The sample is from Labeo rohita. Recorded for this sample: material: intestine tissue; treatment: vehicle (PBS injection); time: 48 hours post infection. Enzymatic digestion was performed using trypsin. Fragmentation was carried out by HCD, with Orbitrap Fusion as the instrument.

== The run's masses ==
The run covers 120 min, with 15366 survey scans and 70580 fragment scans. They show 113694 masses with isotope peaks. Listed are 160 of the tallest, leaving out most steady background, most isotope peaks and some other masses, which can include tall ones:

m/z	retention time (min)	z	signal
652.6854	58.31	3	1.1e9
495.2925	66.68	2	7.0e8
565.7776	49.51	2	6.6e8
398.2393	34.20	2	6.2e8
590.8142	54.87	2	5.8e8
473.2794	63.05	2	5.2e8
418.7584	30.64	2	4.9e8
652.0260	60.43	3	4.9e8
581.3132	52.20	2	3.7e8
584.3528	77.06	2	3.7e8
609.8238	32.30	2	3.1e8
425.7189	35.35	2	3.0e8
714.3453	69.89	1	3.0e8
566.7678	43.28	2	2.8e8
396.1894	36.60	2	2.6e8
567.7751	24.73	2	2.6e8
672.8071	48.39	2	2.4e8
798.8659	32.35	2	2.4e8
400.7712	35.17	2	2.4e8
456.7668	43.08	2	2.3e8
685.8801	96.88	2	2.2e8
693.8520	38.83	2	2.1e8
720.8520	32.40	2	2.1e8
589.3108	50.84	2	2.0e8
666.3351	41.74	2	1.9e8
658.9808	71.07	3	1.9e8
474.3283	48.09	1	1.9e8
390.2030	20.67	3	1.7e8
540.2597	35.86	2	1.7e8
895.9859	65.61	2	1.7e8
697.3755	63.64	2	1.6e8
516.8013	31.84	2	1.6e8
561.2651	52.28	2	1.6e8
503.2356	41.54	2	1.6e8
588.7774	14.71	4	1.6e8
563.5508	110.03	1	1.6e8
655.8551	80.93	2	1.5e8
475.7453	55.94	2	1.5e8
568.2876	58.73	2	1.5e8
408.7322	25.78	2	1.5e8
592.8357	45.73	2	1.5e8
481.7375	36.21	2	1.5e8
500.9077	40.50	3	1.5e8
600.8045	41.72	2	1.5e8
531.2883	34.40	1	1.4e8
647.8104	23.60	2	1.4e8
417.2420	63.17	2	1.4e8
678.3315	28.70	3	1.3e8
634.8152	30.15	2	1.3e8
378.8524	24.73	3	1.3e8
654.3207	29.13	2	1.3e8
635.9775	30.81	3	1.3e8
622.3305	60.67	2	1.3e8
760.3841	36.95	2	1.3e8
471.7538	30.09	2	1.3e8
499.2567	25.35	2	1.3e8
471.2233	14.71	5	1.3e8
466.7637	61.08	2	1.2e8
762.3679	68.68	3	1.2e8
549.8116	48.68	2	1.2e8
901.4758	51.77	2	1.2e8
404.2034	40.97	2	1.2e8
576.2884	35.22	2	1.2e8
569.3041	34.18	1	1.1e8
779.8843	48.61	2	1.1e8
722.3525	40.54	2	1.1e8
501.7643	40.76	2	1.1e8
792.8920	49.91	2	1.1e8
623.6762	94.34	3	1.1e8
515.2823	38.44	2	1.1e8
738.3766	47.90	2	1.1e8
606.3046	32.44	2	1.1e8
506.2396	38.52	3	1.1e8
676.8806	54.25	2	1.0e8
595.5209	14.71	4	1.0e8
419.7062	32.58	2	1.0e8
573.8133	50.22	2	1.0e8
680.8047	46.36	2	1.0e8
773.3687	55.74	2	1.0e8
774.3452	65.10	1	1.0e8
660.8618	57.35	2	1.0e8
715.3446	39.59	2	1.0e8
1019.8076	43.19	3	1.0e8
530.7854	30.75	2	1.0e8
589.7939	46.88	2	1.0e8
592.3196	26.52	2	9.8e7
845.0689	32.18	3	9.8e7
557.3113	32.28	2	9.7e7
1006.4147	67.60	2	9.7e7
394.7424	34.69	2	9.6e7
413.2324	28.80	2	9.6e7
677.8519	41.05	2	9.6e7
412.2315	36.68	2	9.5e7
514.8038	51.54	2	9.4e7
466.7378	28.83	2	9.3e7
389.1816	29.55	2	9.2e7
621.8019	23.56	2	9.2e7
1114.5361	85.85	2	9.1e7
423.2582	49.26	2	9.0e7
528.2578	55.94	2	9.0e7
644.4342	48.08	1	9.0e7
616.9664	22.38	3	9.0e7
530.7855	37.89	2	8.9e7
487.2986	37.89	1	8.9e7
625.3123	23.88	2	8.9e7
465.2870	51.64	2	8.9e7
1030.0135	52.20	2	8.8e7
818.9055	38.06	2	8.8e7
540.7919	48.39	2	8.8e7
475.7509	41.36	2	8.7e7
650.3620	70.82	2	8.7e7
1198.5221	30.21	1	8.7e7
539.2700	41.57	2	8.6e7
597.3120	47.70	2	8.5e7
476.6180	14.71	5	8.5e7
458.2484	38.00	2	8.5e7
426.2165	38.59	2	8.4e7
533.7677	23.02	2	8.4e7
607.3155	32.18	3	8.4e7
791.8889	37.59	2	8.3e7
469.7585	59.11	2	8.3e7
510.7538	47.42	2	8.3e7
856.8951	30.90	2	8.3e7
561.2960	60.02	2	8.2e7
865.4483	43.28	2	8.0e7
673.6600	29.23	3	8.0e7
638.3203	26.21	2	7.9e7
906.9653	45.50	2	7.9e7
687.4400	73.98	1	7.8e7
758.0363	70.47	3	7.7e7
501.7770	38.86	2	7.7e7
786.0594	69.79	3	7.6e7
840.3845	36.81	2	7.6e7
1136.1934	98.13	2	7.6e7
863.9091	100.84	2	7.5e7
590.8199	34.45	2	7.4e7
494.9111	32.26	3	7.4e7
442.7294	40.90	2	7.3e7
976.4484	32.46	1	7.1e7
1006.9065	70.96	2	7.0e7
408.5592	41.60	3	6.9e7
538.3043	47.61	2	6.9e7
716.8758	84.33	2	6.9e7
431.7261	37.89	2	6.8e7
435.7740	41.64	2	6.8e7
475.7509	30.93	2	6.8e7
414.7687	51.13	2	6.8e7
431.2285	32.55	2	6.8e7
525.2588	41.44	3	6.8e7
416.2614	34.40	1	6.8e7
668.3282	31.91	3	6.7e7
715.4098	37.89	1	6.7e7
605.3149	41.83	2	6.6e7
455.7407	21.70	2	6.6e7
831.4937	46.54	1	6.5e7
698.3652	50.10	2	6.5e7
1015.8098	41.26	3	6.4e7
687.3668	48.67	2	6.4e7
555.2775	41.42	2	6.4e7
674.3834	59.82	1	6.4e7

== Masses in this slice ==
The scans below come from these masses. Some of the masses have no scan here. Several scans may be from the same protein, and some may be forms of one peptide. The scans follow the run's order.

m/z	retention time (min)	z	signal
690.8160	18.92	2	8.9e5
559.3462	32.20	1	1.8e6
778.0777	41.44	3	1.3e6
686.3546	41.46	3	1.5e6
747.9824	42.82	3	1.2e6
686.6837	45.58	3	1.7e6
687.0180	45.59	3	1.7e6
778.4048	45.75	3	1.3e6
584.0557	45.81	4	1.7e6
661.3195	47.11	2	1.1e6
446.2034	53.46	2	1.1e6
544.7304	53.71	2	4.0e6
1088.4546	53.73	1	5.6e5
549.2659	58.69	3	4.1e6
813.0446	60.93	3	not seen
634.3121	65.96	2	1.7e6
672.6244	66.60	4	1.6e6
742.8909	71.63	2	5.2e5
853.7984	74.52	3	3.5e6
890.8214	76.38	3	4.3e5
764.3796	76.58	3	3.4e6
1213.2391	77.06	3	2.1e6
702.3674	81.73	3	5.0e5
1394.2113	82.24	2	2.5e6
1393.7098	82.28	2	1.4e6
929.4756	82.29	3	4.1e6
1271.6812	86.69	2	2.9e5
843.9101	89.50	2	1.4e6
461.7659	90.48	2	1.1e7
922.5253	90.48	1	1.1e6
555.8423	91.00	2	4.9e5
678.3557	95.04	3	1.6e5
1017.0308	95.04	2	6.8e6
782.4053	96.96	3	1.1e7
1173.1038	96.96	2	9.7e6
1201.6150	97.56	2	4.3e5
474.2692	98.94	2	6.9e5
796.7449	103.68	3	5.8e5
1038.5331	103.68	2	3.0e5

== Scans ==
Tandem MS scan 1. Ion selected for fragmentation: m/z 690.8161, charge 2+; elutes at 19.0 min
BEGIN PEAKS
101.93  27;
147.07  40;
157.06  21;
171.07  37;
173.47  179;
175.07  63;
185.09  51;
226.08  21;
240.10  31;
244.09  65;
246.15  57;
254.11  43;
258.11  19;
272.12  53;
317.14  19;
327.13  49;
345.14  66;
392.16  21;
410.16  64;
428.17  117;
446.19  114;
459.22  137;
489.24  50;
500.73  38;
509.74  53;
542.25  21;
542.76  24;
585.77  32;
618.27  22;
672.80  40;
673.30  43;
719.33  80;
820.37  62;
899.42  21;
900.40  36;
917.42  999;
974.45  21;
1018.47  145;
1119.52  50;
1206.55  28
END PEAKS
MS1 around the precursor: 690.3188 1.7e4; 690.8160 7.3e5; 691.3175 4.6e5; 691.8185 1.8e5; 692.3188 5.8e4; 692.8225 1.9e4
First choice: SSSTTPTTENEAR
Confidence: 99%
Protein: Myosin light chain kinase, smooth muscle (ROHU_036044, A0A498NP17)
Assignments:
mz,ion
246.15,y2
489.24,y4
618.27,y5
719.33,y6
820.37,y7
917.42,y8
459.22,y8++
1018.47,y9
509.74,y9++
1119.52,y10
1206.55,y11
175.07,b2
900.40,y8-NH3
500.73,y9-H2O++
157.06,b2-H2O
244.09,b3-H2O
345.14,b4-H2O
446.19,b5-H2O
147.07,a2

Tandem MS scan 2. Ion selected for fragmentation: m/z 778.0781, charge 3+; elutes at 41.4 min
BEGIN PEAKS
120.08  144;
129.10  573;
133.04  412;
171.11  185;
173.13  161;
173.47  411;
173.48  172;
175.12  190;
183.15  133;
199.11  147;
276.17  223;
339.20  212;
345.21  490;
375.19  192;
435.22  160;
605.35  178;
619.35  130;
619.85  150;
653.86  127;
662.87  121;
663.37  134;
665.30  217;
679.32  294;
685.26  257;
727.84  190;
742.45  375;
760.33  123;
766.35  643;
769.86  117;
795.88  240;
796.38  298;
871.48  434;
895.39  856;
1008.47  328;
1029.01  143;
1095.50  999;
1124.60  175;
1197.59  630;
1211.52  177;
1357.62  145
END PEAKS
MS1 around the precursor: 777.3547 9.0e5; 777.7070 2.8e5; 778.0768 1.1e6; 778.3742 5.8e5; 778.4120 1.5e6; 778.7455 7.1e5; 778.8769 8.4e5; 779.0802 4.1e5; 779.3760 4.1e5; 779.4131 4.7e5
First choice: FKKPIQPGNGGISIETTENSSK
Confidence: 90%
Protein: Myosin light chain kinase, smooth muscle (ROHU_036044, A0A498NP17)
Assignments:
mz,ion
435.22,y4
665.30,y6
766.35,y7
895.39,y8
1008.47,y9
1095.50,y10
795.88,y16++
1029.01,y20++
276.17,b2
742.45,b6
1124.60,b11
619.35,b12++
662.87,b13++
129.10,y1-H2O
653.86,b13-H2O++
171.11,GI internal
339.20,PIQ internal
120.08,imm(F)
619.85,b12++ M+1
663.37,b13++ M+1
796.38,y16++ M+1

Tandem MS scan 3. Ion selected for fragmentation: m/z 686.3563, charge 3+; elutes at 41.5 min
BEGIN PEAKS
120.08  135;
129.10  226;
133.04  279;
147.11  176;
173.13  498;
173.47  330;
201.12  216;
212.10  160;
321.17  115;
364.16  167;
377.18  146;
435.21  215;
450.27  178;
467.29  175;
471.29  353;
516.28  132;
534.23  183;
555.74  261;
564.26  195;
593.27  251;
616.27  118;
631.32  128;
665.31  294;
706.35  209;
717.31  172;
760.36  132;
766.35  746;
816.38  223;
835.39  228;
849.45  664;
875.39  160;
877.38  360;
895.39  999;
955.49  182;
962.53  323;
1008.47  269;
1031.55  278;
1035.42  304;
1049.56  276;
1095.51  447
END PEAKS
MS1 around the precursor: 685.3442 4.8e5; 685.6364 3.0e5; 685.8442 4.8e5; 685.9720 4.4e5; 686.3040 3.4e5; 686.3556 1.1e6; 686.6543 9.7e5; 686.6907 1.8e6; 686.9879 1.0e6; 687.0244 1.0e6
Compared with scan 2, the neutral mass is about 275.17 Da lighter. Shared peaks include scan 2's y4, y6, y7, y8, y9 and y10. Shifted by that mass: scan 2's b6 to 467.29 (b4 here), b11 to 849.45 (b9 here).
First choice: KPIQPGNGGISIETTENSSK
Confidence: 99%
Protein: Myosin light chain kinase, smooth muscle (ROHU_036044, A0A498NP17)
Assignments:
mz,ion
147.11,y1
321.17,y3
435.21,y4
564.26,y5
665.31,y6
766.35,y7
895.39,y8
1008.47,y9
1095.51,y10
467.29,b4
849.45,b9
962.53,b10
1049.56,b11
129.10,y1-H2O
877.38,y8-H2O
450.27,b4-NH3
1031.55,b11-H2O
516.28,b11-H2O++
173.13,IS-CO internal
201.12,IS internal

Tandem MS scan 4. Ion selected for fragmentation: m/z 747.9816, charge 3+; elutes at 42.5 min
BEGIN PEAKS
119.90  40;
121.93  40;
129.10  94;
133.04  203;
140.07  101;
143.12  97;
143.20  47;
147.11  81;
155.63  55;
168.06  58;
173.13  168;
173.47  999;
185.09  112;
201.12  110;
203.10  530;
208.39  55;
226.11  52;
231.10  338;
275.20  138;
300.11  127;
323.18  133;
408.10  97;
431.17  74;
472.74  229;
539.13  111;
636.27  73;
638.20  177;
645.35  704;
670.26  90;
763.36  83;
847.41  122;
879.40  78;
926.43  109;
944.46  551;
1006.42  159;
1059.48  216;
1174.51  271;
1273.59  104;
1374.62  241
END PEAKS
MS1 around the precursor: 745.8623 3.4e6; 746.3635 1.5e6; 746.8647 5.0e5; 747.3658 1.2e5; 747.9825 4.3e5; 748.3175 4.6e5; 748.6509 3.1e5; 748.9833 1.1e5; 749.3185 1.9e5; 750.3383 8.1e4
First choice: TEC[Carbamidomethyl]SC[Carbamidomethyl]MVTVDDPSDPSADKK
Confidence: 99%
Protein: Myosin light chain kinase, smooth muscle (ROHU_036044, A0A498NP17)
Assignments:
mz,ion
147.11,y1
275.20,y2
645.35,y6
323.18,y6++
847.41,y8
944.46,y9
472.74,y9++
1059.48,y10
1174.51,y11
1273.59,y12
1374.62,y13
1006.42,y18++
231.10,b2
638.20,b5
129.10,y1-H2O
203.10,a2
173.13,VT-CO internal
185.09,PS internal
201.12,VT internal
300.11,DPS internal
408.10,C[Carbamidomethyl]SC[Carbamidomethyl] internal
133.04,imm(C(cam))

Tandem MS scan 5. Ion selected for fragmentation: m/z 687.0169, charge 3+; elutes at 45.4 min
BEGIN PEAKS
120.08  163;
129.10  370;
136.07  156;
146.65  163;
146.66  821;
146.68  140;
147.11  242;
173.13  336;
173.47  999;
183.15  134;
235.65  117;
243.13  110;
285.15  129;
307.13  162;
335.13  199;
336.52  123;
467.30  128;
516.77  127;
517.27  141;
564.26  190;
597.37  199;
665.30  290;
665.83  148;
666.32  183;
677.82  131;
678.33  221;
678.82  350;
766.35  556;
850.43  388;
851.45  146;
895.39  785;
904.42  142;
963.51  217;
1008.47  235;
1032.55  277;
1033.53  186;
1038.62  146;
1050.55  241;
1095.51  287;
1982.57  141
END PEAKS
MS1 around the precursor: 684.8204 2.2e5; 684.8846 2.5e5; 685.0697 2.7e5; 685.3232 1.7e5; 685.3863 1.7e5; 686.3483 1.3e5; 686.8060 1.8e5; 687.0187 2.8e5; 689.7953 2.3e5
First choice: KPIQPGN[Deamidated]GGISIETTENSSK isolated at M+1
Confidence: 90%
Protein: Myosin light chain kinase, smooth muscle (ROHU_036044, A0A498NP17)
Assignments:
mz,ion
147.11,y1
564.26,y5
665.30,y6
766.35,y7
895.39,y8
1008.47,y9
1095.51,y10
467.30,b4
850.43,b9
963.51,b10
1050.55,b11
129.10,y1-H2O
1032.55,b11-H2O
1033.53,b11-NH3
516.77,b11-H2O++
517.27,b11-NH3++
904.42,b18-NH3++
243.13,IE internal

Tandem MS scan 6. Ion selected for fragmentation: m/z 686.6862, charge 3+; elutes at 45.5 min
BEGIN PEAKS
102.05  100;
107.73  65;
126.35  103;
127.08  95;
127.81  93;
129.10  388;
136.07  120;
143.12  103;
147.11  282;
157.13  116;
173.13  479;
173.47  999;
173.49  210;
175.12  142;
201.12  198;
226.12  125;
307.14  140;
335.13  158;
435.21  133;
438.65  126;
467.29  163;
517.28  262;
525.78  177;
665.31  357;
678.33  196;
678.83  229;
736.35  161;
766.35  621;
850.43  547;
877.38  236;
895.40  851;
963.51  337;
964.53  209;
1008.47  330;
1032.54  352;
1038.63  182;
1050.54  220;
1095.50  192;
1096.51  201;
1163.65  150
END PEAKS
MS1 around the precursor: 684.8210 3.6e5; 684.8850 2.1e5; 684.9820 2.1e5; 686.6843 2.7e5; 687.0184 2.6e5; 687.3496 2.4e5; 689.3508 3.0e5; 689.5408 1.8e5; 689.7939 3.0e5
Compared with scan 3, the neutral mass is about 0.99 Da heavier. Recurring here: that scan's b4, y1, y4, y6, y7, y8, y9 and y10. Moved by the same mass: scan 3's b9 to 850.43, b10 to 963.51, b11 to 1050.54.
First choice: KPIQPGN[Deamidated]GGISIETTENSSK
Confidence: 80%
Protein: Myosin light chain kinase, smooth muscle (ROHU_036044, A0A498NP17), if the peptide is right
Assignments:
mz,ion
147.11,y1
435.21,y4
665.31,y6
766.35,y7
895.40,y8
1008.47,y9
1095.50,y10
467.29,b4
850.43,b9
963.51,b10
1050.54,b11
525.78,b11++
1163.65,b12
129.10,y1-H2O
877.38,y8-H2O
1032.54,b11-H2O
517.28,b11-NH3++
173.13,IS-CO internal
201.12,IS internal
226.12,QP internal
102.05,imm(E)
1096.51,y10 M+1

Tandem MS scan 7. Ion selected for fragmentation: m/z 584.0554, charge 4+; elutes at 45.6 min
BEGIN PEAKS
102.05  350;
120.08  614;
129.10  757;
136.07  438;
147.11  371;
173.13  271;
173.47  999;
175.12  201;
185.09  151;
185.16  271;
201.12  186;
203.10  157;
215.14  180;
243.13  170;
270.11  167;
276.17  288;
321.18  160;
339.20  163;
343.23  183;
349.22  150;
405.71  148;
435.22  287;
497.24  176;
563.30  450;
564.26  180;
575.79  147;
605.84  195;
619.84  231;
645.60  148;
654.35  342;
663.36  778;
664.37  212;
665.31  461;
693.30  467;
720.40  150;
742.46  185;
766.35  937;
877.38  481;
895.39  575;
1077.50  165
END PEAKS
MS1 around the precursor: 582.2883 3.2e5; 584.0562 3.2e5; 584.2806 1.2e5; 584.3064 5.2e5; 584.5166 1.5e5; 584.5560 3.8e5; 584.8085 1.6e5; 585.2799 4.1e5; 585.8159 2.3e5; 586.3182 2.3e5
Compared with scan 2, the neutral mass is about 0.98 Da heavier. The peaks in common include that scan's b2, b6, y4, y6, y7 and y8. Shifted by that mass, divided by the ion's charge: that scan's b12++ to 619.84, b13++ to 663.36.
First choice: FKKPIQPGN[Deamidated]GGISIETTENSSK
Confidence: 90%
Protein: Myosin light chain kinase, smooth muscle (ROHU_036044, A0A498NP17)
Assignments:
mz,ion
147.11,y1
321.18,y3
435.22,y4
564.26,y5
665.31,y6
766.35,y7
895.39,y8
276.17,b2
742.46,b6
563.30,b11++
619.84,b12++
663.36,b13++
129.10,y1-H2O
877.38,y8-H2O
1077.50,y10-H2O
654.35,b13-H2O++
173.13,IS-CO internal
185.09,TT-H2O internal
201.12,IS internal
203.10,TT internal
215.14,IE-CO internal
243.13,IE internal
270.11,PGN[Deamidated] internal
339.20,PIQ internal
102.05,imm(E)
120.08,imm(F)

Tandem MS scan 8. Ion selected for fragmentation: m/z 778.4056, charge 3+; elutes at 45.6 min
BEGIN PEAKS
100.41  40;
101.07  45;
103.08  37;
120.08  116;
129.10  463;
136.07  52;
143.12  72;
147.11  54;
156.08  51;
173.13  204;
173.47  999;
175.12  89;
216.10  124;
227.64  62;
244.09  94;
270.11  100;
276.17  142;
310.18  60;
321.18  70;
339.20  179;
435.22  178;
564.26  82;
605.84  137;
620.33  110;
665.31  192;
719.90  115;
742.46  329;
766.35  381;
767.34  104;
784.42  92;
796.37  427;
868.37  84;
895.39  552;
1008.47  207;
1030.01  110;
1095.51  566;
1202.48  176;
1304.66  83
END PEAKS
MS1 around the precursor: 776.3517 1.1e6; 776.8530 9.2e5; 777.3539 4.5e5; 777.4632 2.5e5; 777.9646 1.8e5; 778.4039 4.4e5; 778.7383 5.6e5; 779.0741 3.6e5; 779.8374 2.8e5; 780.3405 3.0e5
The same neutral mass as scan 7, in a different charge state and at about the same time. The peaks in common include scan 7's b6, y1, y3, y4, y5, y6, y7 and y8.
First choice: FKKPIQPGN[Deamidated]GGISIETTENSSK
Confidence: 90%
Protein: Myosin light chain kinase, smooth muscle (ROHU_036044, A0A498NP17)
Assignments:
mz,ion
147.11,y1
321.18,y3
435.22,y4
564.26,y5
665.31,y6
766.35,y7
895.39,y8
1008.47,y9
1095.51,y10
796.37,y16++
276.17,b2
742.46,b6
719.90,b14++
784.42,b15++
129.10,y1-H2O
216.10,EN-CO internal
244.09,EN internal
270.11,PGN[Deamidated] internal
339.20,PIQ internal
101.07,imm(Q)
120.08,imm(F)

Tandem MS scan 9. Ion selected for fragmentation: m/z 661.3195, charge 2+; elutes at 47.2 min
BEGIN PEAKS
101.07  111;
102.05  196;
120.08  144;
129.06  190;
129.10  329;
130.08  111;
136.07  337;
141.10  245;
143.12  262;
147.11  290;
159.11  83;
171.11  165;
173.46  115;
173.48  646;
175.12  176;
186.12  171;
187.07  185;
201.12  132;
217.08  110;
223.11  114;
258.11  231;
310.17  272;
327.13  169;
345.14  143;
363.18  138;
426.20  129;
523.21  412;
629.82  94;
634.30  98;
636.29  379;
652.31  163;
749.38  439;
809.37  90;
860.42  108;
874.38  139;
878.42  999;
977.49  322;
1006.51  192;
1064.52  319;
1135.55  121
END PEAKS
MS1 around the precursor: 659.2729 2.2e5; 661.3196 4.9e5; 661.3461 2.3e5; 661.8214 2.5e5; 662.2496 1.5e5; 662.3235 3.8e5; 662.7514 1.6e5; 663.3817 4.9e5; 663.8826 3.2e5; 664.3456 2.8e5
First choice: AGESVEIIC[Carbamidomethyl]SEK
Confidence: 99%
Protein: Nuclear egress protein 2 (H4Q32_027131, A0ABQ8L3A7)
Assignments:
mz,ion
147.11,y1
363.18,y3
523.21,y4
636.29,y5
749.38,y6
878.42,y7
977.49,y8
1064.52,y9
129.06,b2
258.11,b3
345.14,b4
129.10,y1-H2O
130.08,y1-NH3
860.42,y7-H2O
327.13,b4-H2O
426.20,b5-H2O
101.07,a2
187.07,GE internal
217.08,ES internal
102.05,imm(E)

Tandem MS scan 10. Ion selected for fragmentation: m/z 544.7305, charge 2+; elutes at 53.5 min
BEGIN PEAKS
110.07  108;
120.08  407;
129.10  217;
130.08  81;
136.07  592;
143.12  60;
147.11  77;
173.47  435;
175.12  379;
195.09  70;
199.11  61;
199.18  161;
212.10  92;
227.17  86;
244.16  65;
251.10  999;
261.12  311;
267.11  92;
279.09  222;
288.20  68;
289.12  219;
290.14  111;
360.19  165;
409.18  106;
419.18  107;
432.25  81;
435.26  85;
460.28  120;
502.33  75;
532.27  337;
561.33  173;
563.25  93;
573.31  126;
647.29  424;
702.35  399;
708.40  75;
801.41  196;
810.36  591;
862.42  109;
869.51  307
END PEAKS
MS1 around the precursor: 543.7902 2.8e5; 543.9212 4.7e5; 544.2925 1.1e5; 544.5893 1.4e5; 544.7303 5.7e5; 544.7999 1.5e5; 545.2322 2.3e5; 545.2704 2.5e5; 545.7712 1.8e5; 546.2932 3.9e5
First choice: DYYDIEDR
Confidence: 99%
Protein: Myosin light chain kinase, smooth muscle (ROHU_036044, A0A498NP17)
Assignments:
mz,ion
175.12,y1
290.14,y2
419.18,y3
532.27,y4
647.29,y5
810.36,y6
279.09,b2
251.10,a2
136.07,imm(Y)

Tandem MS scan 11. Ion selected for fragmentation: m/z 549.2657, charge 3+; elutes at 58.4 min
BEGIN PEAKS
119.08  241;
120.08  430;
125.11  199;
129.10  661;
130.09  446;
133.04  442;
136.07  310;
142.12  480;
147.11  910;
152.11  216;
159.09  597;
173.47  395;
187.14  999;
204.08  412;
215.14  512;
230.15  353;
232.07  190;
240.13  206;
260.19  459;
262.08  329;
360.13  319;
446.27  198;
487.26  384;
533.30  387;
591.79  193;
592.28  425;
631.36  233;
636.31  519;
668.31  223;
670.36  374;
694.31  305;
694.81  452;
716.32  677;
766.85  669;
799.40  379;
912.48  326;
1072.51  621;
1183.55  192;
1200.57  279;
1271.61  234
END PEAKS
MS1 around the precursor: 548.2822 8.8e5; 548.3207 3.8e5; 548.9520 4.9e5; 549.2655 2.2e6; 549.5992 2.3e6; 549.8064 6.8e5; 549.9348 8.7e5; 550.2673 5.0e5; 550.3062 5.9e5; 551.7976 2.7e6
First choice: LTC[Carbamidomethyl]AQC[Carbamidomethyl]LEHSWLK
Confidence: 99%
Protein: Myosin light chain kinase, smooth muscle (ROHU_036044, A0A498NP17)
Assignments:
mz,ion
147.11,y1
260.19,y2
446.27,y3
533.30,y4
670.36,y5
799.40,y6
912.48,y7
1072.51,y8
1200.57,y9
1271.61,y10
636.31,y10++
716.32,y11++
766.85,y12++
215.14,b2
129.10,y1-H2O
130.09,y1-NH3
1183.55,y9-NH3
591.79,y9-H2O++
592.28,y9-NH3++
187.14,a2
204.08,C[Carbamidomethyl]A-CO internal
232.07,C[Carbamidomethyl]A internal
262.08,TC[Carbamidomethyl] internal
360.13,C[Carbamidomethyl]AQ internal
133.04,imm(C(cam))
159.09,imm(W)

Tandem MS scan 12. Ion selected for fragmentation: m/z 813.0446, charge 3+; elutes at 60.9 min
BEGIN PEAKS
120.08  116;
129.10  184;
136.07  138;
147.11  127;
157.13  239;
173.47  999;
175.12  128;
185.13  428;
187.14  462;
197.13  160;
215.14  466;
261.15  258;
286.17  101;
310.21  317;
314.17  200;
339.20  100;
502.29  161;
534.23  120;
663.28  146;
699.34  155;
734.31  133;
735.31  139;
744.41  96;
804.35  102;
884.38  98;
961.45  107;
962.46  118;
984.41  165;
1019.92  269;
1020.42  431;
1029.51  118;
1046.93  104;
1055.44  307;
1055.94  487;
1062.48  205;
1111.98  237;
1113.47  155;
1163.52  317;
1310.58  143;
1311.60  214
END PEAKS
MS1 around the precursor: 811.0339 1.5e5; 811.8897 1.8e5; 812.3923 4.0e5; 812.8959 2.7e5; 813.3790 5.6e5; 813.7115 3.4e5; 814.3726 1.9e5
First choice: LTIAASDQDHC[Carbamidomethyl]GC[Carbamidomethyl]YTLELQNK
Confidence: 90%
Protein: Myosin light chain kinase, smooth muscle (ROHU_036044, A0A498NP17)
Assignments:
mz,ion
147.11,y1
261.15,y2
502.29,y4
744.41,y6
984.41,y16++
1019.92,y17++
1055.44,y18++
1111.98,y19++
215.14,b2
129.10,y1-H2O
1046.93,y18-NH3++
197.13,b2-H2O
310.21,b3-H2O
187.14,a2
286.17,TIA internal
136.07,imm(Y)
1020.42,y17++ M+1
1055.94,y18++ M+1
Likely co-fragmented peptide: IAEFTTNLAEEEEK [z=2] - b2 185.13, b3 314.17, y5 663.28, y6 734.31, y9 1062.48

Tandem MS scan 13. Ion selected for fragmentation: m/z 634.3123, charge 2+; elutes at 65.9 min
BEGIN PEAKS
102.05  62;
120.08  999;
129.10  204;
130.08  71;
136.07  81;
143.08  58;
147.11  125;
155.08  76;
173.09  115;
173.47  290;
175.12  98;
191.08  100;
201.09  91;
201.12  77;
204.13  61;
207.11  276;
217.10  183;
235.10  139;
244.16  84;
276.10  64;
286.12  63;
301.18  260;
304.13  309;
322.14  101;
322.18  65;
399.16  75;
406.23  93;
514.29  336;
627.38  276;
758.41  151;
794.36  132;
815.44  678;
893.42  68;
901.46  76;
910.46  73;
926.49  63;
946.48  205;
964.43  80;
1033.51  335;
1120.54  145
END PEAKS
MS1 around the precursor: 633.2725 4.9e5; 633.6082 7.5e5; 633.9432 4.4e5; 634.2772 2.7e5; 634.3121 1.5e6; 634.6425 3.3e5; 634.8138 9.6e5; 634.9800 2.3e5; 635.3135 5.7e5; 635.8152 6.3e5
First choice: FSSMGMLGGVGPK
Confidence: 99%
Protein: Myosin light chain kinase, smooth muscle (ROHU_036044, A0A498NP17)
Assignments:
mz,ion
147.11,y1
244.16,y2
301.18,y3
514.29,y6
627.38,y7
758.41,y8
815.44,y9
946.48,y10
1033.51,y11
1120.54,y12
235.10,b2
322.14,b3
129.10,y1-H2O
130.08,y1-NH3
217.10,b2-H2O
304.13,b3-H2O
207.11,a2
155.08,GP internal
276.10,SMG internal
120.08,imm(F)

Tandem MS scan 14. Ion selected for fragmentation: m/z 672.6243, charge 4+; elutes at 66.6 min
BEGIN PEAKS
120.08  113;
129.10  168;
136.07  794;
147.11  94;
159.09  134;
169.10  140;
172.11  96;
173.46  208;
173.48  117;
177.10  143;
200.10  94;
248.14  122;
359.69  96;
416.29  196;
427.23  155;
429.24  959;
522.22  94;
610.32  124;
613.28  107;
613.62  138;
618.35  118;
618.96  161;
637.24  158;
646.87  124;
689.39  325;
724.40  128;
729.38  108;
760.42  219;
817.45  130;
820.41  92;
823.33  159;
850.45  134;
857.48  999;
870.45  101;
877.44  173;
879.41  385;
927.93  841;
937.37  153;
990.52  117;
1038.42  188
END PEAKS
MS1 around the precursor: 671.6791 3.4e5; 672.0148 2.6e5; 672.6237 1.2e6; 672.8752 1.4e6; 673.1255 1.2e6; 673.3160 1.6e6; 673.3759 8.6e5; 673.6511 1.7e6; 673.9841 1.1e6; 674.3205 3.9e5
First choice: QASLNLTIVDKPDPPAGIPAASDIRK
Confidence: 90%
Protein: Myosin light chain kinase, smooth muscle (ROHU_036044, A0A498NP17)
Assignments:
mz,ion
147.11,y1
416.29,y3
618.35,y5
689.39,y6
760.42,y7
857.48,y8
429.24,y8++
646.87,y13++
200.10,b2
129.10,y1-H2O
610.32,b6-NH3
850.45,b17-H2O++
172.11,a2

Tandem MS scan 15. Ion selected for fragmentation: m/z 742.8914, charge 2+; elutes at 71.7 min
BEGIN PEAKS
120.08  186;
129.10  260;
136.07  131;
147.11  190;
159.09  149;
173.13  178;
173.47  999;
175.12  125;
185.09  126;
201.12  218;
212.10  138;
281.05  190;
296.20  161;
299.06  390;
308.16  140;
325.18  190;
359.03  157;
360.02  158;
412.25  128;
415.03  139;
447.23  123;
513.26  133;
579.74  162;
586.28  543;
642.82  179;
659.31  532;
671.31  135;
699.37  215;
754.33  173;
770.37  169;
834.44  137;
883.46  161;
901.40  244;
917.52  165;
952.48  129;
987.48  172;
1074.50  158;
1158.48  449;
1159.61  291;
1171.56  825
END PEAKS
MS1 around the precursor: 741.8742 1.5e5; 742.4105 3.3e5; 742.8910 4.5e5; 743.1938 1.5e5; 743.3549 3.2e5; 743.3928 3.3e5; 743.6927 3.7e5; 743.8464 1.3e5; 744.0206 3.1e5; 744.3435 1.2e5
First choice: ISIPSSQLPDWNK
Confidence: 99%
Protein: Poly(ADP-ribose) glycohydrolase-like protein (ROHU_021535, A0A498N0P8)
Assignments:
mz,ion
147.11,y1
447.23,y3
659.31,y5
987.48,y8
1074.50,y9
1171.56,y10
586.28,y10++
642.82,y11++
201.12,b2
129.10,y1-H2O
296.20,b3-H2O
173.13,a2
513.26,PSSQL internal
159.09,imm(W)
Likely co-fragmented peptide: KPVADC[Carbamidomethyl]VISVPC[Carbamidomethyl]FYTDAER [z=3] - y1 175.12, b6 671.31, y6 754.33, b7 770.37, b8 883.46, y9 1158.48

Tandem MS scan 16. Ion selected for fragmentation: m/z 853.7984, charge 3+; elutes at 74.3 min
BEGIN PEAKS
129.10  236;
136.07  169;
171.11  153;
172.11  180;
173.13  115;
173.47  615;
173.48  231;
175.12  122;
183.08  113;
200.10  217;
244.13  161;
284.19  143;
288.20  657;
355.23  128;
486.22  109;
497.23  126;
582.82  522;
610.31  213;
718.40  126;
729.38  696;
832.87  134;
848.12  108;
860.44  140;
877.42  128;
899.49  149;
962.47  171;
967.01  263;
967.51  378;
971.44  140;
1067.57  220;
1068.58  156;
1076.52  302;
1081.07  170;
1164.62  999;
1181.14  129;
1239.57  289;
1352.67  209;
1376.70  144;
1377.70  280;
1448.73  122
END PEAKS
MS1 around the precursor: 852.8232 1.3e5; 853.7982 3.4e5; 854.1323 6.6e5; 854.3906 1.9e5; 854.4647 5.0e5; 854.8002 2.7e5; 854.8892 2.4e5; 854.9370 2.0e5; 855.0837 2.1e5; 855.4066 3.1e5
Relative to scan 14, this peptide measures about 128.09 Da lighter. The peaks in common include scan 14's b2. Moved by the same mass, divided by the ion's charge: that scan's y3 to 288.20 (y2 here), y8 to 729.38 (y7 here), y13++ to 582.82 (y12++ here).
First choice: QASLNLTIVDKPDPPAGIPAASDIR
Confidence: 90%
Protein: Myosin light chain kinase, smooth muscle (ROHU_036044, A0A498NP17)
Assignments:
mz,ion
175.12,y1
288.20,y2
729.38,y7
899.49,y9
1067.57,y11
1164.62,y12
582.82,y12++
1376.70,y14
967.01,y19++
200.10,b2
183.08,b2-NH3
497.23,b5-NH3
610.31,b6-NH3
172.11,a2
848.12,p-NH3+++
171.11,GI internal
244.13,DK internal
967.51,y19++ M+1

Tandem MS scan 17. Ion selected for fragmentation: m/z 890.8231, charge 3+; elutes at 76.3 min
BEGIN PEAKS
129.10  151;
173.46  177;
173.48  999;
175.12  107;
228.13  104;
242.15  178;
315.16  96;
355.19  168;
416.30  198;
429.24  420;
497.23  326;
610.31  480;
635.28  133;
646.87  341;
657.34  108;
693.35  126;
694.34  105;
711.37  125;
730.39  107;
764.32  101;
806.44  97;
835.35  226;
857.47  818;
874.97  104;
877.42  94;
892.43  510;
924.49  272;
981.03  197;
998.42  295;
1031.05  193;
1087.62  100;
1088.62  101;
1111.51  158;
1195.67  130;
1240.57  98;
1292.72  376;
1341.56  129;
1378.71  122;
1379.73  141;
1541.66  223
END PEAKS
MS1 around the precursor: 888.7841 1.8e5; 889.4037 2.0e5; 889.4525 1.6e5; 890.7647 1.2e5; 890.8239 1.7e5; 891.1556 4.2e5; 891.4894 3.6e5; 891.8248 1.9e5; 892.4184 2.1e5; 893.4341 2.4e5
Against scan 14, the neutral mass is about 17.02 Da lighter. The peaks in common include that scan's y3, y8, y8++ and y13++.
First choice: [Gln->pyro-Glu]-QASLNLTIVDKPDPPAGIPAASDIRK
Confidence: 90%
Protein: Myosin light chain kinase, smooth muscle (ROHU_036044, A0A498NP17)
Assignments:
mz,ion
416.30,y3
857.47,y8
429.24,y8++
1195.67,y12
1292.72,y13
646.87,y13++
1031.05,y20++
1087.62,y21++
497.23,b5
610.31,b6
711.37,b7
1378.71,b13
129.10,y1-H2O
693.35,b7-H2O
694.34,b7-NH3
806.44,b8-H2O
228.13,LN internal
242.15,AGI internal
315.16,SLN internal
1379.73,b13 M+1

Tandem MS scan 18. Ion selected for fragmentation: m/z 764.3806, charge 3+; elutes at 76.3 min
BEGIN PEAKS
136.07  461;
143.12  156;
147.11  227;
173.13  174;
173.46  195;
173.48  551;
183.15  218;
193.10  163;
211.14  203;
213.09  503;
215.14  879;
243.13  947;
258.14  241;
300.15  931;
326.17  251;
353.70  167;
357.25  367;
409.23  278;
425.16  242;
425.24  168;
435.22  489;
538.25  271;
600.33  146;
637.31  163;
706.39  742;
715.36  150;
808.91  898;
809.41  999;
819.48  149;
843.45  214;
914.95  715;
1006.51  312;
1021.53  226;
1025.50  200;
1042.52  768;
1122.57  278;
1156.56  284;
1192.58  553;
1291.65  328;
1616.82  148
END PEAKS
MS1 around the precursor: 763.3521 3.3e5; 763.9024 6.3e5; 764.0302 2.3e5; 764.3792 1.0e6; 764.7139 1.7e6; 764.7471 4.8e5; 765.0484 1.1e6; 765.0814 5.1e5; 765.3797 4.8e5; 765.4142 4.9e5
First choice: IEGYPDPDIVWYKDDQPIK
Confidence: 85%
Protein: Myosin light chain kinase, smooth muscle (ROHU_036044, A0A498NP17)
Assignments:
mz,ion
147.11,y1
357.25,y3
600.33,y5
715.36,y6
843.45,y7
1006.51,y8
1192.58,y9
1291.65,y10
1616.82,y13
808.91,y13++
914.95,y15++
243.13,b2
300.15,b3
215.14,a2
183.15,PI-CO internal
211.14,PI internal
213.09,PD internal
326.17,PDI internal
425.16,PDPD internal
425.24,PDIV internal
538.25,PDPDI internal
637.31,PDPDIV internal
136.07,imm(Y)
809.41,y13++ M+1

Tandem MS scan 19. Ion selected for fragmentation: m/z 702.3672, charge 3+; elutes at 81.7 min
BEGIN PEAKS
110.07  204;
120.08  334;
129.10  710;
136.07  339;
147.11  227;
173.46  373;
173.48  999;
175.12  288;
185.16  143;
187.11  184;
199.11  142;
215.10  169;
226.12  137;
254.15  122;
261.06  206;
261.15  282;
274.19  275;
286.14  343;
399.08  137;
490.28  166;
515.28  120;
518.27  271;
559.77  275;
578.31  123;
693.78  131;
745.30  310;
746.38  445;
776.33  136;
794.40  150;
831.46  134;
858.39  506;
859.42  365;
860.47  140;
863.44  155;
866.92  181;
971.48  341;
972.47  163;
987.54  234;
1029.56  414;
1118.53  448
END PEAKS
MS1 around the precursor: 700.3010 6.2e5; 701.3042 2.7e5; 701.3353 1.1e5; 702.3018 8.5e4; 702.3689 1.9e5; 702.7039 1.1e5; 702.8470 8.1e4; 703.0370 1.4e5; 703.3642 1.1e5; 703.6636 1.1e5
First choice: [Gln->pyro-Glu]-QGIVHLDLKPENIMC[Carbamidomethyl]INK
Confidence: 90%
Protein: Myosin light chain kinase, smooth muscle (ROHU_036044, A0A498NP17)
Assignments:
mz,ion
147.11,y1
261.15,y2
1118.53,y9
559.77,y9++
794.40,y13++
518.27,b5
746.38,b7
987.54,b9
129.10,y1-H2O
971.48,b17-NH3++
254.15,a3
490.28,a5
110.07,imm(H)

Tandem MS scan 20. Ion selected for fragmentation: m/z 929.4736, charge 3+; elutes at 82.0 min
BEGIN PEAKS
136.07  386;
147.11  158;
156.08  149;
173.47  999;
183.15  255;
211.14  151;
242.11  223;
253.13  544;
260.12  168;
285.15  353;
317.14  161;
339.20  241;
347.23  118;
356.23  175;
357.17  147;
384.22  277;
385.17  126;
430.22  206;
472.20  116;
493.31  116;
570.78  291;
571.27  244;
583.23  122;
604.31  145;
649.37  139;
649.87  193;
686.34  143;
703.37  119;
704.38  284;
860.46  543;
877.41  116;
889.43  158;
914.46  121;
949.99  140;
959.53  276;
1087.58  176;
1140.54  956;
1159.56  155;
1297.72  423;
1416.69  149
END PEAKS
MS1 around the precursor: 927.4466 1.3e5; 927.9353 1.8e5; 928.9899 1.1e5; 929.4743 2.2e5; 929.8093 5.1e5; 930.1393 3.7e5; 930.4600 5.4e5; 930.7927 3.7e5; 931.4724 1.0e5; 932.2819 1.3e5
First choice: AVNVYGVGEPSAESEPIQVGVEEVTVK
Confidence: 90%
Protein: Myosin light chain kinase, smooth muscle (ROHU_036044, A0A498NP17)
Assignments:
mz,ion
147.11,y1
347.23,y3
704.38,y6
860.46,y8
959.53,y9
1087.58,y10
1297.72,y12
649.37,y12++
285.15,b3
384.22,b4
604.31,b6
703.37,b7
889.43,b9
686.34,b7-NH3
356.23,a4
339.20,PIQ internal
385.17,EPSA internal
472.20,PSAES internal
136.07,imm(Y)
649.87,y12++ M+1

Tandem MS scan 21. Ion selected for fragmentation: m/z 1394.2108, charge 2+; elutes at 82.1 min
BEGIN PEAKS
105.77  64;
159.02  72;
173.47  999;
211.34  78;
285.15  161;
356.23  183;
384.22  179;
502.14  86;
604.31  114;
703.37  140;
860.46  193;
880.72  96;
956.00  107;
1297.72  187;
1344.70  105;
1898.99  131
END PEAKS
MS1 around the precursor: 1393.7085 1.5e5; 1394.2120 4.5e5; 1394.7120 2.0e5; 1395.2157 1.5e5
First choice: AVNVYGVGEPSAESEPIQVGVEEVTVK isolated at M+1
Confidence: 60%
Protein: Myosin light chain kinase, smooth muscle (ROHU_036044, A0A498NP17), if the peptide is right
Assignments:
mz,ion
860.46,y8
1297.72,y12
285.15,b3
384.22,b4
703.37,b7
356.23,a4

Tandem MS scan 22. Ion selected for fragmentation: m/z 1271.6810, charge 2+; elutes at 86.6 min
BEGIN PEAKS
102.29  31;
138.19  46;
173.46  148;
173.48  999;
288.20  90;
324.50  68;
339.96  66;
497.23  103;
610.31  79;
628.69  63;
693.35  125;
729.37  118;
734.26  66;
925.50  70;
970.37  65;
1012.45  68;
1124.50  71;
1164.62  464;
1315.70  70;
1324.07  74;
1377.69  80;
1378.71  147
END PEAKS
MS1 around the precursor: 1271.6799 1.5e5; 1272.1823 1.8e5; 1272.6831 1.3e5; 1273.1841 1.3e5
Against scan 17, the neutral mass is about 128.10 Da lighter. The peaks in common include scan 17's b5, b6 and b13. Shifted by that mass: scan 17's y3 to 288.20 (y2 here), y13 to 1164.62 (y12 here).
First choice: [Gln->pyro-Glu]-QASLNLTIVDKPDPPAGIPAASDIR
Confidence: 60%
Protein: Myosin light chain kinase, smooth muscle (ROHU_036044, A0A498NP17), if the peptide is right
Assignments:
mz,ion
288.20,y2
1164.62,y12
497.23,b5
610.31,b6
1378.71,b13
693.35,b7-H2O
729.37,b14-H2O++

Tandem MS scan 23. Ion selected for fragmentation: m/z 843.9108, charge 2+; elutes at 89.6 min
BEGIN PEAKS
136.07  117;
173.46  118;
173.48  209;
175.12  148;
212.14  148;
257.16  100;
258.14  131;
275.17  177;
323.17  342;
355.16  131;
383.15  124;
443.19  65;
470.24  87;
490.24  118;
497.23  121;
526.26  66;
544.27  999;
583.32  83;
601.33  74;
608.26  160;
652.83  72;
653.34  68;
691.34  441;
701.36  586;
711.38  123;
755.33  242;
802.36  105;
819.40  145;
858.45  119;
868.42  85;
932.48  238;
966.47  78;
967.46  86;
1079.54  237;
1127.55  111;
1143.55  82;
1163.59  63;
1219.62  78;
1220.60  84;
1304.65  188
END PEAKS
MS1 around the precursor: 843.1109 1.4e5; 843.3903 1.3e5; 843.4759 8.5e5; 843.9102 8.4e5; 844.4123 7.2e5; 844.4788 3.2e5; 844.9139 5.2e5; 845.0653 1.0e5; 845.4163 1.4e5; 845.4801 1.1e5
First choice: [Gln->pyro-Glu]-QSSPPQFLQFPGDQK
Confidence: 99%
Protein: Myosin light chain kinase, smooth muscle (ROHU_036044, A0A498NP17)
Assignments:
mz,ion
275.17,y2
544.27,y5
691.34,y6
819.40,y7
932.48,y8
1079.54,y9
1304.65,y11
652.83,y11++
701.36,y12++
383.15,b4
608.26,b6
755.33,b7
868.42,b8
1143.55,b10
257.16,y2-H2O
258.14,y2-NH3
526.26,y5-H2O
802.36,y7-NH3
355.16,a4
323.17,PPQ internal
470.24,PPQF internal
583.32,PPQFL internal
711.38,PPQFLQ internal

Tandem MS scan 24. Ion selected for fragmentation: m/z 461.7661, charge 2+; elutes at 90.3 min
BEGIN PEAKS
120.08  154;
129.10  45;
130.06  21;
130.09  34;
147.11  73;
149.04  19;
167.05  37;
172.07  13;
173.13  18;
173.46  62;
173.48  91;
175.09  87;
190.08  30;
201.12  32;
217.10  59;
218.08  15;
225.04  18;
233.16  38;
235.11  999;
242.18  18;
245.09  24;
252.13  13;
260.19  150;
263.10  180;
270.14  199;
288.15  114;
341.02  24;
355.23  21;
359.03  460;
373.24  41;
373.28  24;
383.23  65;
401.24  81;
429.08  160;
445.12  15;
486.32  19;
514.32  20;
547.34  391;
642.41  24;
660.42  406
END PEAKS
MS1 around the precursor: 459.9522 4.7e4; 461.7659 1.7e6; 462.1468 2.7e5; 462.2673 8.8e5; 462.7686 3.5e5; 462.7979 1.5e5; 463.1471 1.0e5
First choice: DFISSLLK
Confidence: 99%
Protein: Myosin light chain kinase, smooth muscle (ROHU_036044, A0A498NP17)
Assignments:
mz,ion
147.11,y1
260.19,y2
373.28,y3
547.34,y5
660.42,y6
263.10,b2
129.10,y1-H2O
130.09,y1-NH3
242.18,y2-H2O
642.41,y6-H2O
245.09,b2-H2O
235.11,a2
173.13,IS-CO internal
201.12,IS internal
270.14,ISS-H2O internal
288.15,ISS internal
401.24,ISSL internal
120.08,imm(F)

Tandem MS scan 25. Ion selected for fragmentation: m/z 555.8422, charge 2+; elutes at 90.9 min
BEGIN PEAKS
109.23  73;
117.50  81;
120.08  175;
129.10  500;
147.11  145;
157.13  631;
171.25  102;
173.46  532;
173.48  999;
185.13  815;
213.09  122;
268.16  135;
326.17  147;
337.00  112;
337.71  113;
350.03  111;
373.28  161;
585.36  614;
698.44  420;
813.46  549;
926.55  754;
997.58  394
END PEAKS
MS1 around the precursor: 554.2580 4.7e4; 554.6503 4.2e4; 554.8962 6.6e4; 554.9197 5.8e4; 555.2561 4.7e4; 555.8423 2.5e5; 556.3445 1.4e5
First choice: LALDLPDLIK
Confidence: 99%
Protein: Poly(ADP-ribose) glycohydrolase-like protein (ROHU_021535, A0A498N0P8)
Assignments:
mz,ion
147.11,y1
373.28,y3
585.36,y5
698.44,y6
813.46,y7
926.55,y8
997.58,y9
185.13,b2
129.10,y1-H2O
157.13,a2
213.09,PD internal
326.17,DLP internal

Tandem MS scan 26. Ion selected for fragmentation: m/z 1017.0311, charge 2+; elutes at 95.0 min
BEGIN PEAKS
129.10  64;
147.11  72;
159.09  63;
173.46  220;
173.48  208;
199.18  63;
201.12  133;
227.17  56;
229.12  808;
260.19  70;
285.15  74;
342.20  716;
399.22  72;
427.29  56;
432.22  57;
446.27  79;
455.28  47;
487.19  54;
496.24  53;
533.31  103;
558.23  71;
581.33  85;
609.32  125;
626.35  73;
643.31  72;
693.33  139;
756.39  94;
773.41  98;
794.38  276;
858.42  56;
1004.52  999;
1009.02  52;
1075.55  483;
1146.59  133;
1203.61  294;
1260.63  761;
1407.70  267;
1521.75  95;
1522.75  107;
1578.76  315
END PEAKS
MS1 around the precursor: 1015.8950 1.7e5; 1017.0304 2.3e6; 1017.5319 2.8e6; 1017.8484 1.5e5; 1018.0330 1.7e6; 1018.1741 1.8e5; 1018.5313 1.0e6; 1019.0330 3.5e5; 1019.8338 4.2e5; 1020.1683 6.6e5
First choice: VELLGNFGGAAPITC[Carbamidomethyl]SWLK
Confidence: 99%
Protein: Myosin light chain kinase, smooth muscle (ROHU_036044, A0A498NP17)
Assignments:
mz,ion
147.11,y1
260.19,y2
446.27,y3
533.31,y4
693.33,y5
794.38,y6
1004.52,y8
1075.55,y9
1146.59,y10
1203.61,y11
1260.63,y12
1407.70,y13
1521.75,y14
1578.76,y15
229.12,b2
342.20,b3
455.28,b4
626.35,b6
773.41,b7
129.10,y1-H2O
609.32,b6-NH3
756.39,b7-NH3
201.12,a2
427.29,a4
199.18,LL-CO internal
227.17,LL internal
285.15,LGN internal
432.22,LGNF internal
159.09,imm(W)
1522.75,y14 M+1

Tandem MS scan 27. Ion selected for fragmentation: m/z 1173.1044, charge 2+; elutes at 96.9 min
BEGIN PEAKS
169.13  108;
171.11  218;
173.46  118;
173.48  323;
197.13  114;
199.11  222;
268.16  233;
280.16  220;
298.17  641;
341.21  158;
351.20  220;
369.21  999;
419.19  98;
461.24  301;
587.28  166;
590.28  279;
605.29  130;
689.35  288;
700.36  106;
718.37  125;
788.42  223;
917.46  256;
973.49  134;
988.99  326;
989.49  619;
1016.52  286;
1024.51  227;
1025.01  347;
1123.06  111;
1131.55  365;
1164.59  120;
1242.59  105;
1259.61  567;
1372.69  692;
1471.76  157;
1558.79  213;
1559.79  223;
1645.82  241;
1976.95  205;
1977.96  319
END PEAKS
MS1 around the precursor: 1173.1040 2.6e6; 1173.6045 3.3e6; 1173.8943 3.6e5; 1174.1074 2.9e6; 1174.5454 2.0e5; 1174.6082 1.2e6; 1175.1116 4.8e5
First choice: TPVAPSFSSVIQDVEVVEGSAAR
Confidence: 99%
Protein: Myosin light chain kinase, smooth muscle (ROHU_036044, A0A498NP17)
Assignments:
mz,ion
461.24,y5
590.28,y6
689.35,y7
788.42,y8
917.46,y9
1016.52,y10
1131.55,y11
1259.61,y12
1372.69,y13
1471.76,y14
1558.79,y15
1645.82,y16
988.99,y19++
1024.51,y20++
199.11,b2
298.17,b3
369.21,b4
700.36,b7
973.49,b10
1242.59,y12-NH3
280.16,b3-H2O
351.20,b4-H2O
171.11,a2
341.21,a4
169.13,PV-CO internal
197.13,PV internal
268.16,PVA internal
419.19,PSFS internal
605.29,PSFSSV internal
989.49,y19++ M+1
1025.01,y20++ M+1
1559.79,y15 M+1

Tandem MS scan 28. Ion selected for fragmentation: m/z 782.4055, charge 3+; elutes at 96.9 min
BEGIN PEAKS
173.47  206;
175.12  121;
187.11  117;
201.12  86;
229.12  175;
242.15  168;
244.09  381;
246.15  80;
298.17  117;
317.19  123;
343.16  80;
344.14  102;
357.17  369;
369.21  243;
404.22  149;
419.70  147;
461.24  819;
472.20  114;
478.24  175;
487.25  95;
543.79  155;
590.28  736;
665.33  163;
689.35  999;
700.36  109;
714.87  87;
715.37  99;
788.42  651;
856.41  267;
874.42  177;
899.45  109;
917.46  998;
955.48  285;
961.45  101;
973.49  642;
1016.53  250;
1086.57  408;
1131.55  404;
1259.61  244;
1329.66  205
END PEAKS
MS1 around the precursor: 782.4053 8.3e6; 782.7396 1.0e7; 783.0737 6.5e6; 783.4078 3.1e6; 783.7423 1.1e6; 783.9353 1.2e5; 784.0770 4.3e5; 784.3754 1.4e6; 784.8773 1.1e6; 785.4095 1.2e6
The same neutral mass as scan 27, in a different charge state and at about the same time. The peaks in common include that scan's y5, y6, y7, y8, y9, y10, y11 and y12.
First choice: TPVAPSFSSVIQDVEVVEGSAAR
Confidence: 98%
Protein: Myosin light chain kinase, smooth muscle (ROHU_036044, A0A498NP17)
Assignments:
mz,ion
175.12,y1
246.15,y2
317.19,y3
404.22,y4
461.24,y5
590.28,y6
689.35,y7
788.42,y8
917.46,y9
1016.53,y10
1131.55,y11
1259.61,y12
298.17,b3
369.21,b4
700.36,b7
874.42,b9
973.49,b10
1086.57,b11
1329.66,b13
899.45,y9-H2O
856.41,b9-H2O
955.48,b10-H2O
187.11,SV internal
201.12,VE-CO internal
229.12,VE internal
242.15,IQ internal
244.09,QD internal
343.16,QDV internal
344.14,DVE internal
357.17,IQD internal
472.20,QDVE internal

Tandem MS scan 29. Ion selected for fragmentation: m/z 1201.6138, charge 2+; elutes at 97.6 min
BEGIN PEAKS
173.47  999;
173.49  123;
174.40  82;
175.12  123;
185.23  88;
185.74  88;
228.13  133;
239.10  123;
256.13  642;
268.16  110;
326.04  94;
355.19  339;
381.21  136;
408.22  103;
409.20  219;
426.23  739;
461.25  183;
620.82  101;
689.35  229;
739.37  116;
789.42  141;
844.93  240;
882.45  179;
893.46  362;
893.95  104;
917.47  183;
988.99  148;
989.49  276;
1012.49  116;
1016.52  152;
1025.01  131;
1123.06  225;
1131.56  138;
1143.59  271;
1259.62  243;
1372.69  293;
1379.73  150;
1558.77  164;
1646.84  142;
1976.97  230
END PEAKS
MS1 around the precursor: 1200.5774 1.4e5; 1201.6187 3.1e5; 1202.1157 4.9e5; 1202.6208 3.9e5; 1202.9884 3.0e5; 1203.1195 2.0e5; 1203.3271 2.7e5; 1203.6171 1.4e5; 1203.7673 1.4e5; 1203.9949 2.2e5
Relative to scan 28, this peptide measures about 57.02 Da heavier. The peaks in common include scan 28's y1, y5, y7, y9, y10, y11 and y12. Shifted by that mass: scan 28's b3 to 355.19, b4 to 426.23, b11 to 1143.59.
First choice: [Carbamidomethyl]-TPVAPSFSSVIQDVEVVEGSAAR
Confidence: 60%
Protein: Myosin light chain kinase, smooth muscle (ROHU_036044, A0A498NP17), if the peptide is right
Assignments:
mz,ion
175.12,y1
461.25,y5
689.35,y7
917.47,y9
1016.52,y10
1131.56,y11
1259.62,y12
1372.69,y13
1558.77,y15
1976.97,y19
988.99,y19++
256.13,b2
355.19,b3
426.23,b4
1143.59,b11
408.22,b4-H2O
739.37,b7-H2O
1012.49,b10-H2O
228.13,a2
268.16,PVA internal
989.49,y19++ M+1

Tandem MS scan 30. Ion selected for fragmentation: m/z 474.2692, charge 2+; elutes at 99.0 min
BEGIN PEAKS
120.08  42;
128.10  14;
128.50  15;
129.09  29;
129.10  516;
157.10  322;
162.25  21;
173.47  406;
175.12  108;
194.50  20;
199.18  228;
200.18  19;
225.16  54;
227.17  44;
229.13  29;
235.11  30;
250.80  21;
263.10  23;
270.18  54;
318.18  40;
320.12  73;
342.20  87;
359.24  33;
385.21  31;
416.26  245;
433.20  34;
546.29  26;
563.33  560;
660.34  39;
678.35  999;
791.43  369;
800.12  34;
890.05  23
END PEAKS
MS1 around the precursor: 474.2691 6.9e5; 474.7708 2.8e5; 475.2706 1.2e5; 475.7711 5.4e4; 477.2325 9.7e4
First choice: [Carbamyl]-LIDFGLAR
Confidence: 85%
Protein: Myosin light chain kinase, smooth muscle (ROHU_036044, A0A498NP17)
Assignments:
mz,ion
175.12,y1
359.24,y3
416.26,y4
563.33,y5
678.35,y6
791.43,y7
157.10,b1
270.18,b2
385.21,b3
229.13,y2-NH3
660.34,y6-H2O
129.10,a1
235.11,DF-CO internal
263.10,DF internal
318.18,FGL internal
320.12,DFG internal
433.20,IDFG internal
120.08,imm(F)

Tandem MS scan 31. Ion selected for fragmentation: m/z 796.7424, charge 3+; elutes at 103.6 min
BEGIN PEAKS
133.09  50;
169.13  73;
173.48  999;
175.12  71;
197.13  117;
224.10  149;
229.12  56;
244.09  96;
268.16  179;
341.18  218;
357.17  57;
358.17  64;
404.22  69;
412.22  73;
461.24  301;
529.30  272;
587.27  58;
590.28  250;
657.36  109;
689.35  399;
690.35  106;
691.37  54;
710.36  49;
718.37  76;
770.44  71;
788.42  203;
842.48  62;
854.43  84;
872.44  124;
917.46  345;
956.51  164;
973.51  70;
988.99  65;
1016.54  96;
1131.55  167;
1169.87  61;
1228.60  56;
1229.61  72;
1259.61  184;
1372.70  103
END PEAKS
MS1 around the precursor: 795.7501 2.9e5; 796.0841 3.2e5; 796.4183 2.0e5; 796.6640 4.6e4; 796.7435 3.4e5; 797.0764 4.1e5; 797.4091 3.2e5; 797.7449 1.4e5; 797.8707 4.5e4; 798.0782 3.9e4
Against scan 28, the neutral mass is about 43.01 Da heavier. The peaks in common include that scan's y5, y6, y7, y8, y9, y10, y11 and y12. Shifted by that mass: that scan's b3 to 341.18, b4 to 412.22.
First choice: [Carbamyl]-TPVAPSFSSVIQDVEVVEGSAAR
Confidence: 90%
Protein: Myosin light chain kinase, smooth muscle (ROHU_036044, A0A498NP17)
Assignments:
mz,ion
175.12,y1
404.22,y4
461.24,y5
590.28,y6
689.35,y7
788.42,y8
917.46,y9
1016.54,y10
1131.55,y11
1259.61,y12
1372.70,y13
988.99,y19++
341.18,b3
412.22,b4
224.10,b2-H2O
169.13,PV-CO internal
197.13,PV internal
229.12,VE internal
244.09,QD internal
268.16,PVA internal
357.17,IQD internal

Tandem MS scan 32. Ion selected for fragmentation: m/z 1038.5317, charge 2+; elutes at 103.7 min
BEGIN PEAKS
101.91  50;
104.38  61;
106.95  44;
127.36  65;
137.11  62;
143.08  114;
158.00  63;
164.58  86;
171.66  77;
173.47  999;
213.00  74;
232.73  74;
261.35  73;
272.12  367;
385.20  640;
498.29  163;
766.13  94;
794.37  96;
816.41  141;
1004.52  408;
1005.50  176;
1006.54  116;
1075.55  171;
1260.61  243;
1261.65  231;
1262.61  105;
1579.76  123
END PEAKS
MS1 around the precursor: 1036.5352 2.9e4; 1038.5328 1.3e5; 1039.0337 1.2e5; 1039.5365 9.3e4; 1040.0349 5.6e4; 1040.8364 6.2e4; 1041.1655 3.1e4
First choice: [Carbamyl]-VELLGNFGGAAPITC[Carbamidomethyl]SWLK
Confidence: 40%
Protein: Myosin light chain kinase, smooth muscle (ROHU_036044, A0A498NP17), if the peptide is right
Assignments:
mz,ion
1004.52,y8
1075.55,y9
143.08,b1
272.12,b2
385.20,b3
498.29,b4

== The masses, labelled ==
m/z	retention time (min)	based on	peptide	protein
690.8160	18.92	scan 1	SSSTTPTTENEAR	Myosin light chain kinase, smooth muscle (A0A498NP17)
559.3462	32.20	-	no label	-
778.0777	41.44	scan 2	FKKPIQPGNGGISIETTENSSK	Myosin light chain kinase, smooth muscle (A0A498NP17)
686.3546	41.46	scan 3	KPIQPGNGGISIETTENSSK	Myosin light chain kinase, smooth muscle (A0A498NP17)
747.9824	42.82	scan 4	TEC[Carbamidomethyl]SC[Carbamidomethyl]MVTVDDPSDPSADKK	Myosin light chain kinase, smooth muscle (A0A498NP17)
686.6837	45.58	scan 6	KPIQPGN[Deamidated]GGISIETTENSSK (uncertain)	Myosin light chain kinase, smooth muscle (A0A498NP17), if the peptide is right
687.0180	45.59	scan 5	KPIQPGN[Deamidated]GGISIETTENSSK isolated at M+1	Myosin light chain kinase, smooth muscle (A0A498NP17)
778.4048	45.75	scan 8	FKKPIQPGN[Deamidated]GGISIETTENSSK	Myosin light chain kinase, smooth muscle (A0A498NP17)
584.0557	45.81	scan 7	FKKPIQPGN[Deamidated]GGISIETTENSSK	Myosin light chain kinase, smooth muscle (A0A498NP17)
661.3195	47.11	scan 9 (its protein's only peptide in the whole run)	AGESVEIIC[Carbamidomethyl]SEK	Nuclear egress protein 2 (A0ABQ8L3A7) (rests on one peptide)
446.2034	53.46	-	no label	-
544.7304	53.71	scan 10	DYYDIEDR	Myosin light chain kinase, smooth muscle (A0A498NP17)
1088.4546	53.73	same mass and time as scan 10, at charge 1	DYYDIEDR	Myosin light chain kinase, smooth muscle (A0A498NP17)
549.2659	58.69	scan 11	LTC[Carbamidomethyl]AQC[Carbamidomethyl]LEHSWLK	Myosin light chain kinase, smooth muscle (A0A498NP17)
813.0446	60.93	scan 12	LTIAASDQDHC[Carbamidomethyl]GC[Carbamidomethyl]YTLELQNK	Myosin light chain kinase, smooth muscle (A0A498NP17)
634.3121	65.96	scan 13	FSSMGMLGGVGPK	Myosin light chain kinase, smooth muscle (A0A498NP17)
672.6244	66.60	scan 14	QASLNLTIVDKPDPPAGIPAASDIRK	Myosin light chain kinase, smooth muscle (A0A498NP17)
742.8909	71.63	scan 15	ISIPSSQLPDWNK	Poly(ADP-ribose) glycohydrolase-like protein (A0A498N0P8)
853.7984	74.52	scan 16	QASLNLTIVDKPDPPAGIPAASDIR	Myosin light chain kinase, smooth muscle (A0A498NP17)
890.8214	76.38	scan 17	[Gln->pyro-Glu]-QASLNLTIVDKPDPPAGIPAASDIRK	Myosin light chain kinase, smooth muscle (A0A498NP17)
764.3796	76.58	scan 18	IEGYPDPDIVWYKDDQPIK	Myosin light chain kinase, smooth muscle (A0A498NP17)
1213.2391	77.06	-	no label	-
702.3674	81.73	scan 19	[Gln->pyro-Glu]-QGIVHLDLKPENIMC[Carbamidomethyl]INK	Myosin light chain kinase, smooth muscle (A0A498NP17)
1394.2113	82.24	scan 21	AVNVYGVGEPSAESEPIQVGVEEVTVK isolated at M+1 (uncertain)	Myosin light chain kinase, smooth muscle (A0A498NP17), if the peptide is right
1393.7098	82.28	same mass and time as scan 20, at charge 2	AVNVYGVGEPSAESEPIQVGVEEVTVK	Myosin light chain kinase, smooth muscle (A0A498NP17)
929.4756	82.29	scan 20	AVNVYGVGEPSAESEPIQVGVEEVTVK	Myosin light chain kinase, smooth muscle (A0A498NP17)
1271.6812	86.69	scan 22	[Gln->pyro-Glu]-QASLNLTIVDKPDPPAGIPAASDIR (uncertain)	Myosin light chain kinase, smooth muscle (A0A498NP17), if the peptide is right
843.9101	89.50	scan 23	[Gln->pyro-Glu]-QSSPPQFLQFPGDQK	Myosin light chain kinase, smooth muscle (A0A498NP17)
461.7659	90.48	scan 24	DFISSLLK	Myosin light chain kinase, smooth muscle (A0A498NP17)
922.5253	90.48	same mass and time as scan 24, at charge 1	DFISSLLK	Myosin light chain kinase, smooth muscle (A0A498NP17)
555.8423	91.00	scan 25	LALDLPDLIK	Poly(ADP-ribose) glycohydrolase-like protein (A0A498N0P8)
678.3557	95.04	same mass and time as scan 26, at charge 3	VELLGNFGGAAPITC[Carbamidomethyl]SWLK	Myosin light chain kinase, smooth muscle (A0A498NP17)
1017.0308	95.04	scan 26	VELLGNFGGAAPITC[Carbamidomethyl]SWLK	Myosin light chain kinase, smooth muscle (A0A498NP17)
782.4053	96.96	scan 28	TPVAPSFSSVIQDVEVVEGSAAR	Myosin light chain kinase, smooth muscle (A0A498NP17)
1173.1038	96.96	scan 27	TPVAPSFSSVIQDVEVVEGSAAR	Myosin light chain kinase, smooth muscle (A0A498NP17)
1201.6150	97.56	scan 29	[Carbamidomethyl]-TPVAPSFSSVIQDVEVVEGSAAR (uncertain)	Myosin light chain kinase, smooth muscle (A0A498NP17), if the peptide is right
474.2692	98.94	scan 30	[Carbamyl]-LIDFGLAR	Myosin light chain kinase, smooth muscle (A0A498NP17)
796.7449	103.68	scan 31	[Carbamyl]-TPVAPSFSSVIQDVEVVEGSAAR	Myosin light chain kinase, smooth muscle (A0A498NP17)
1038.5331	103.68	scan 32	[Carbamyl]-VELLGNFGGAAPITC[Carbamidomethyl]SWLK (only a guess)	Myosin light chain kinase, smooth muscle (A0A498NP17), if the peptide is right

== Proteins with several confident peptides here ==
- Scans 1, 2, 3, 4, 5, 7, 8, 10, 11, 12, 13, 14, 16, 17, 18, 19, 20, 23, 24, 26, 27, 28, 30 and 31: 18 peptides of Myosin light chain kinase, smooth muscle (ROHU_036044, A0A498NP17). These scans cover residues 250-269, 273-285, 295-309, 316-377, 382-407, 468-494, 528-535, 577-594, 601-608, 692-699, 706-718, 756-768, 791-813 and 818-836 of its 909 residues. Scans 6, 21, 22, 29 and 32 may belong here too.
- Scans 15 and 25: 2 peptides of Poly(ADP-ribose) glycohydrolase-like protein (ROHU_021535, A0A498N0P8). These scans cover residues 312-321 and 799-811 of its 1060 residues.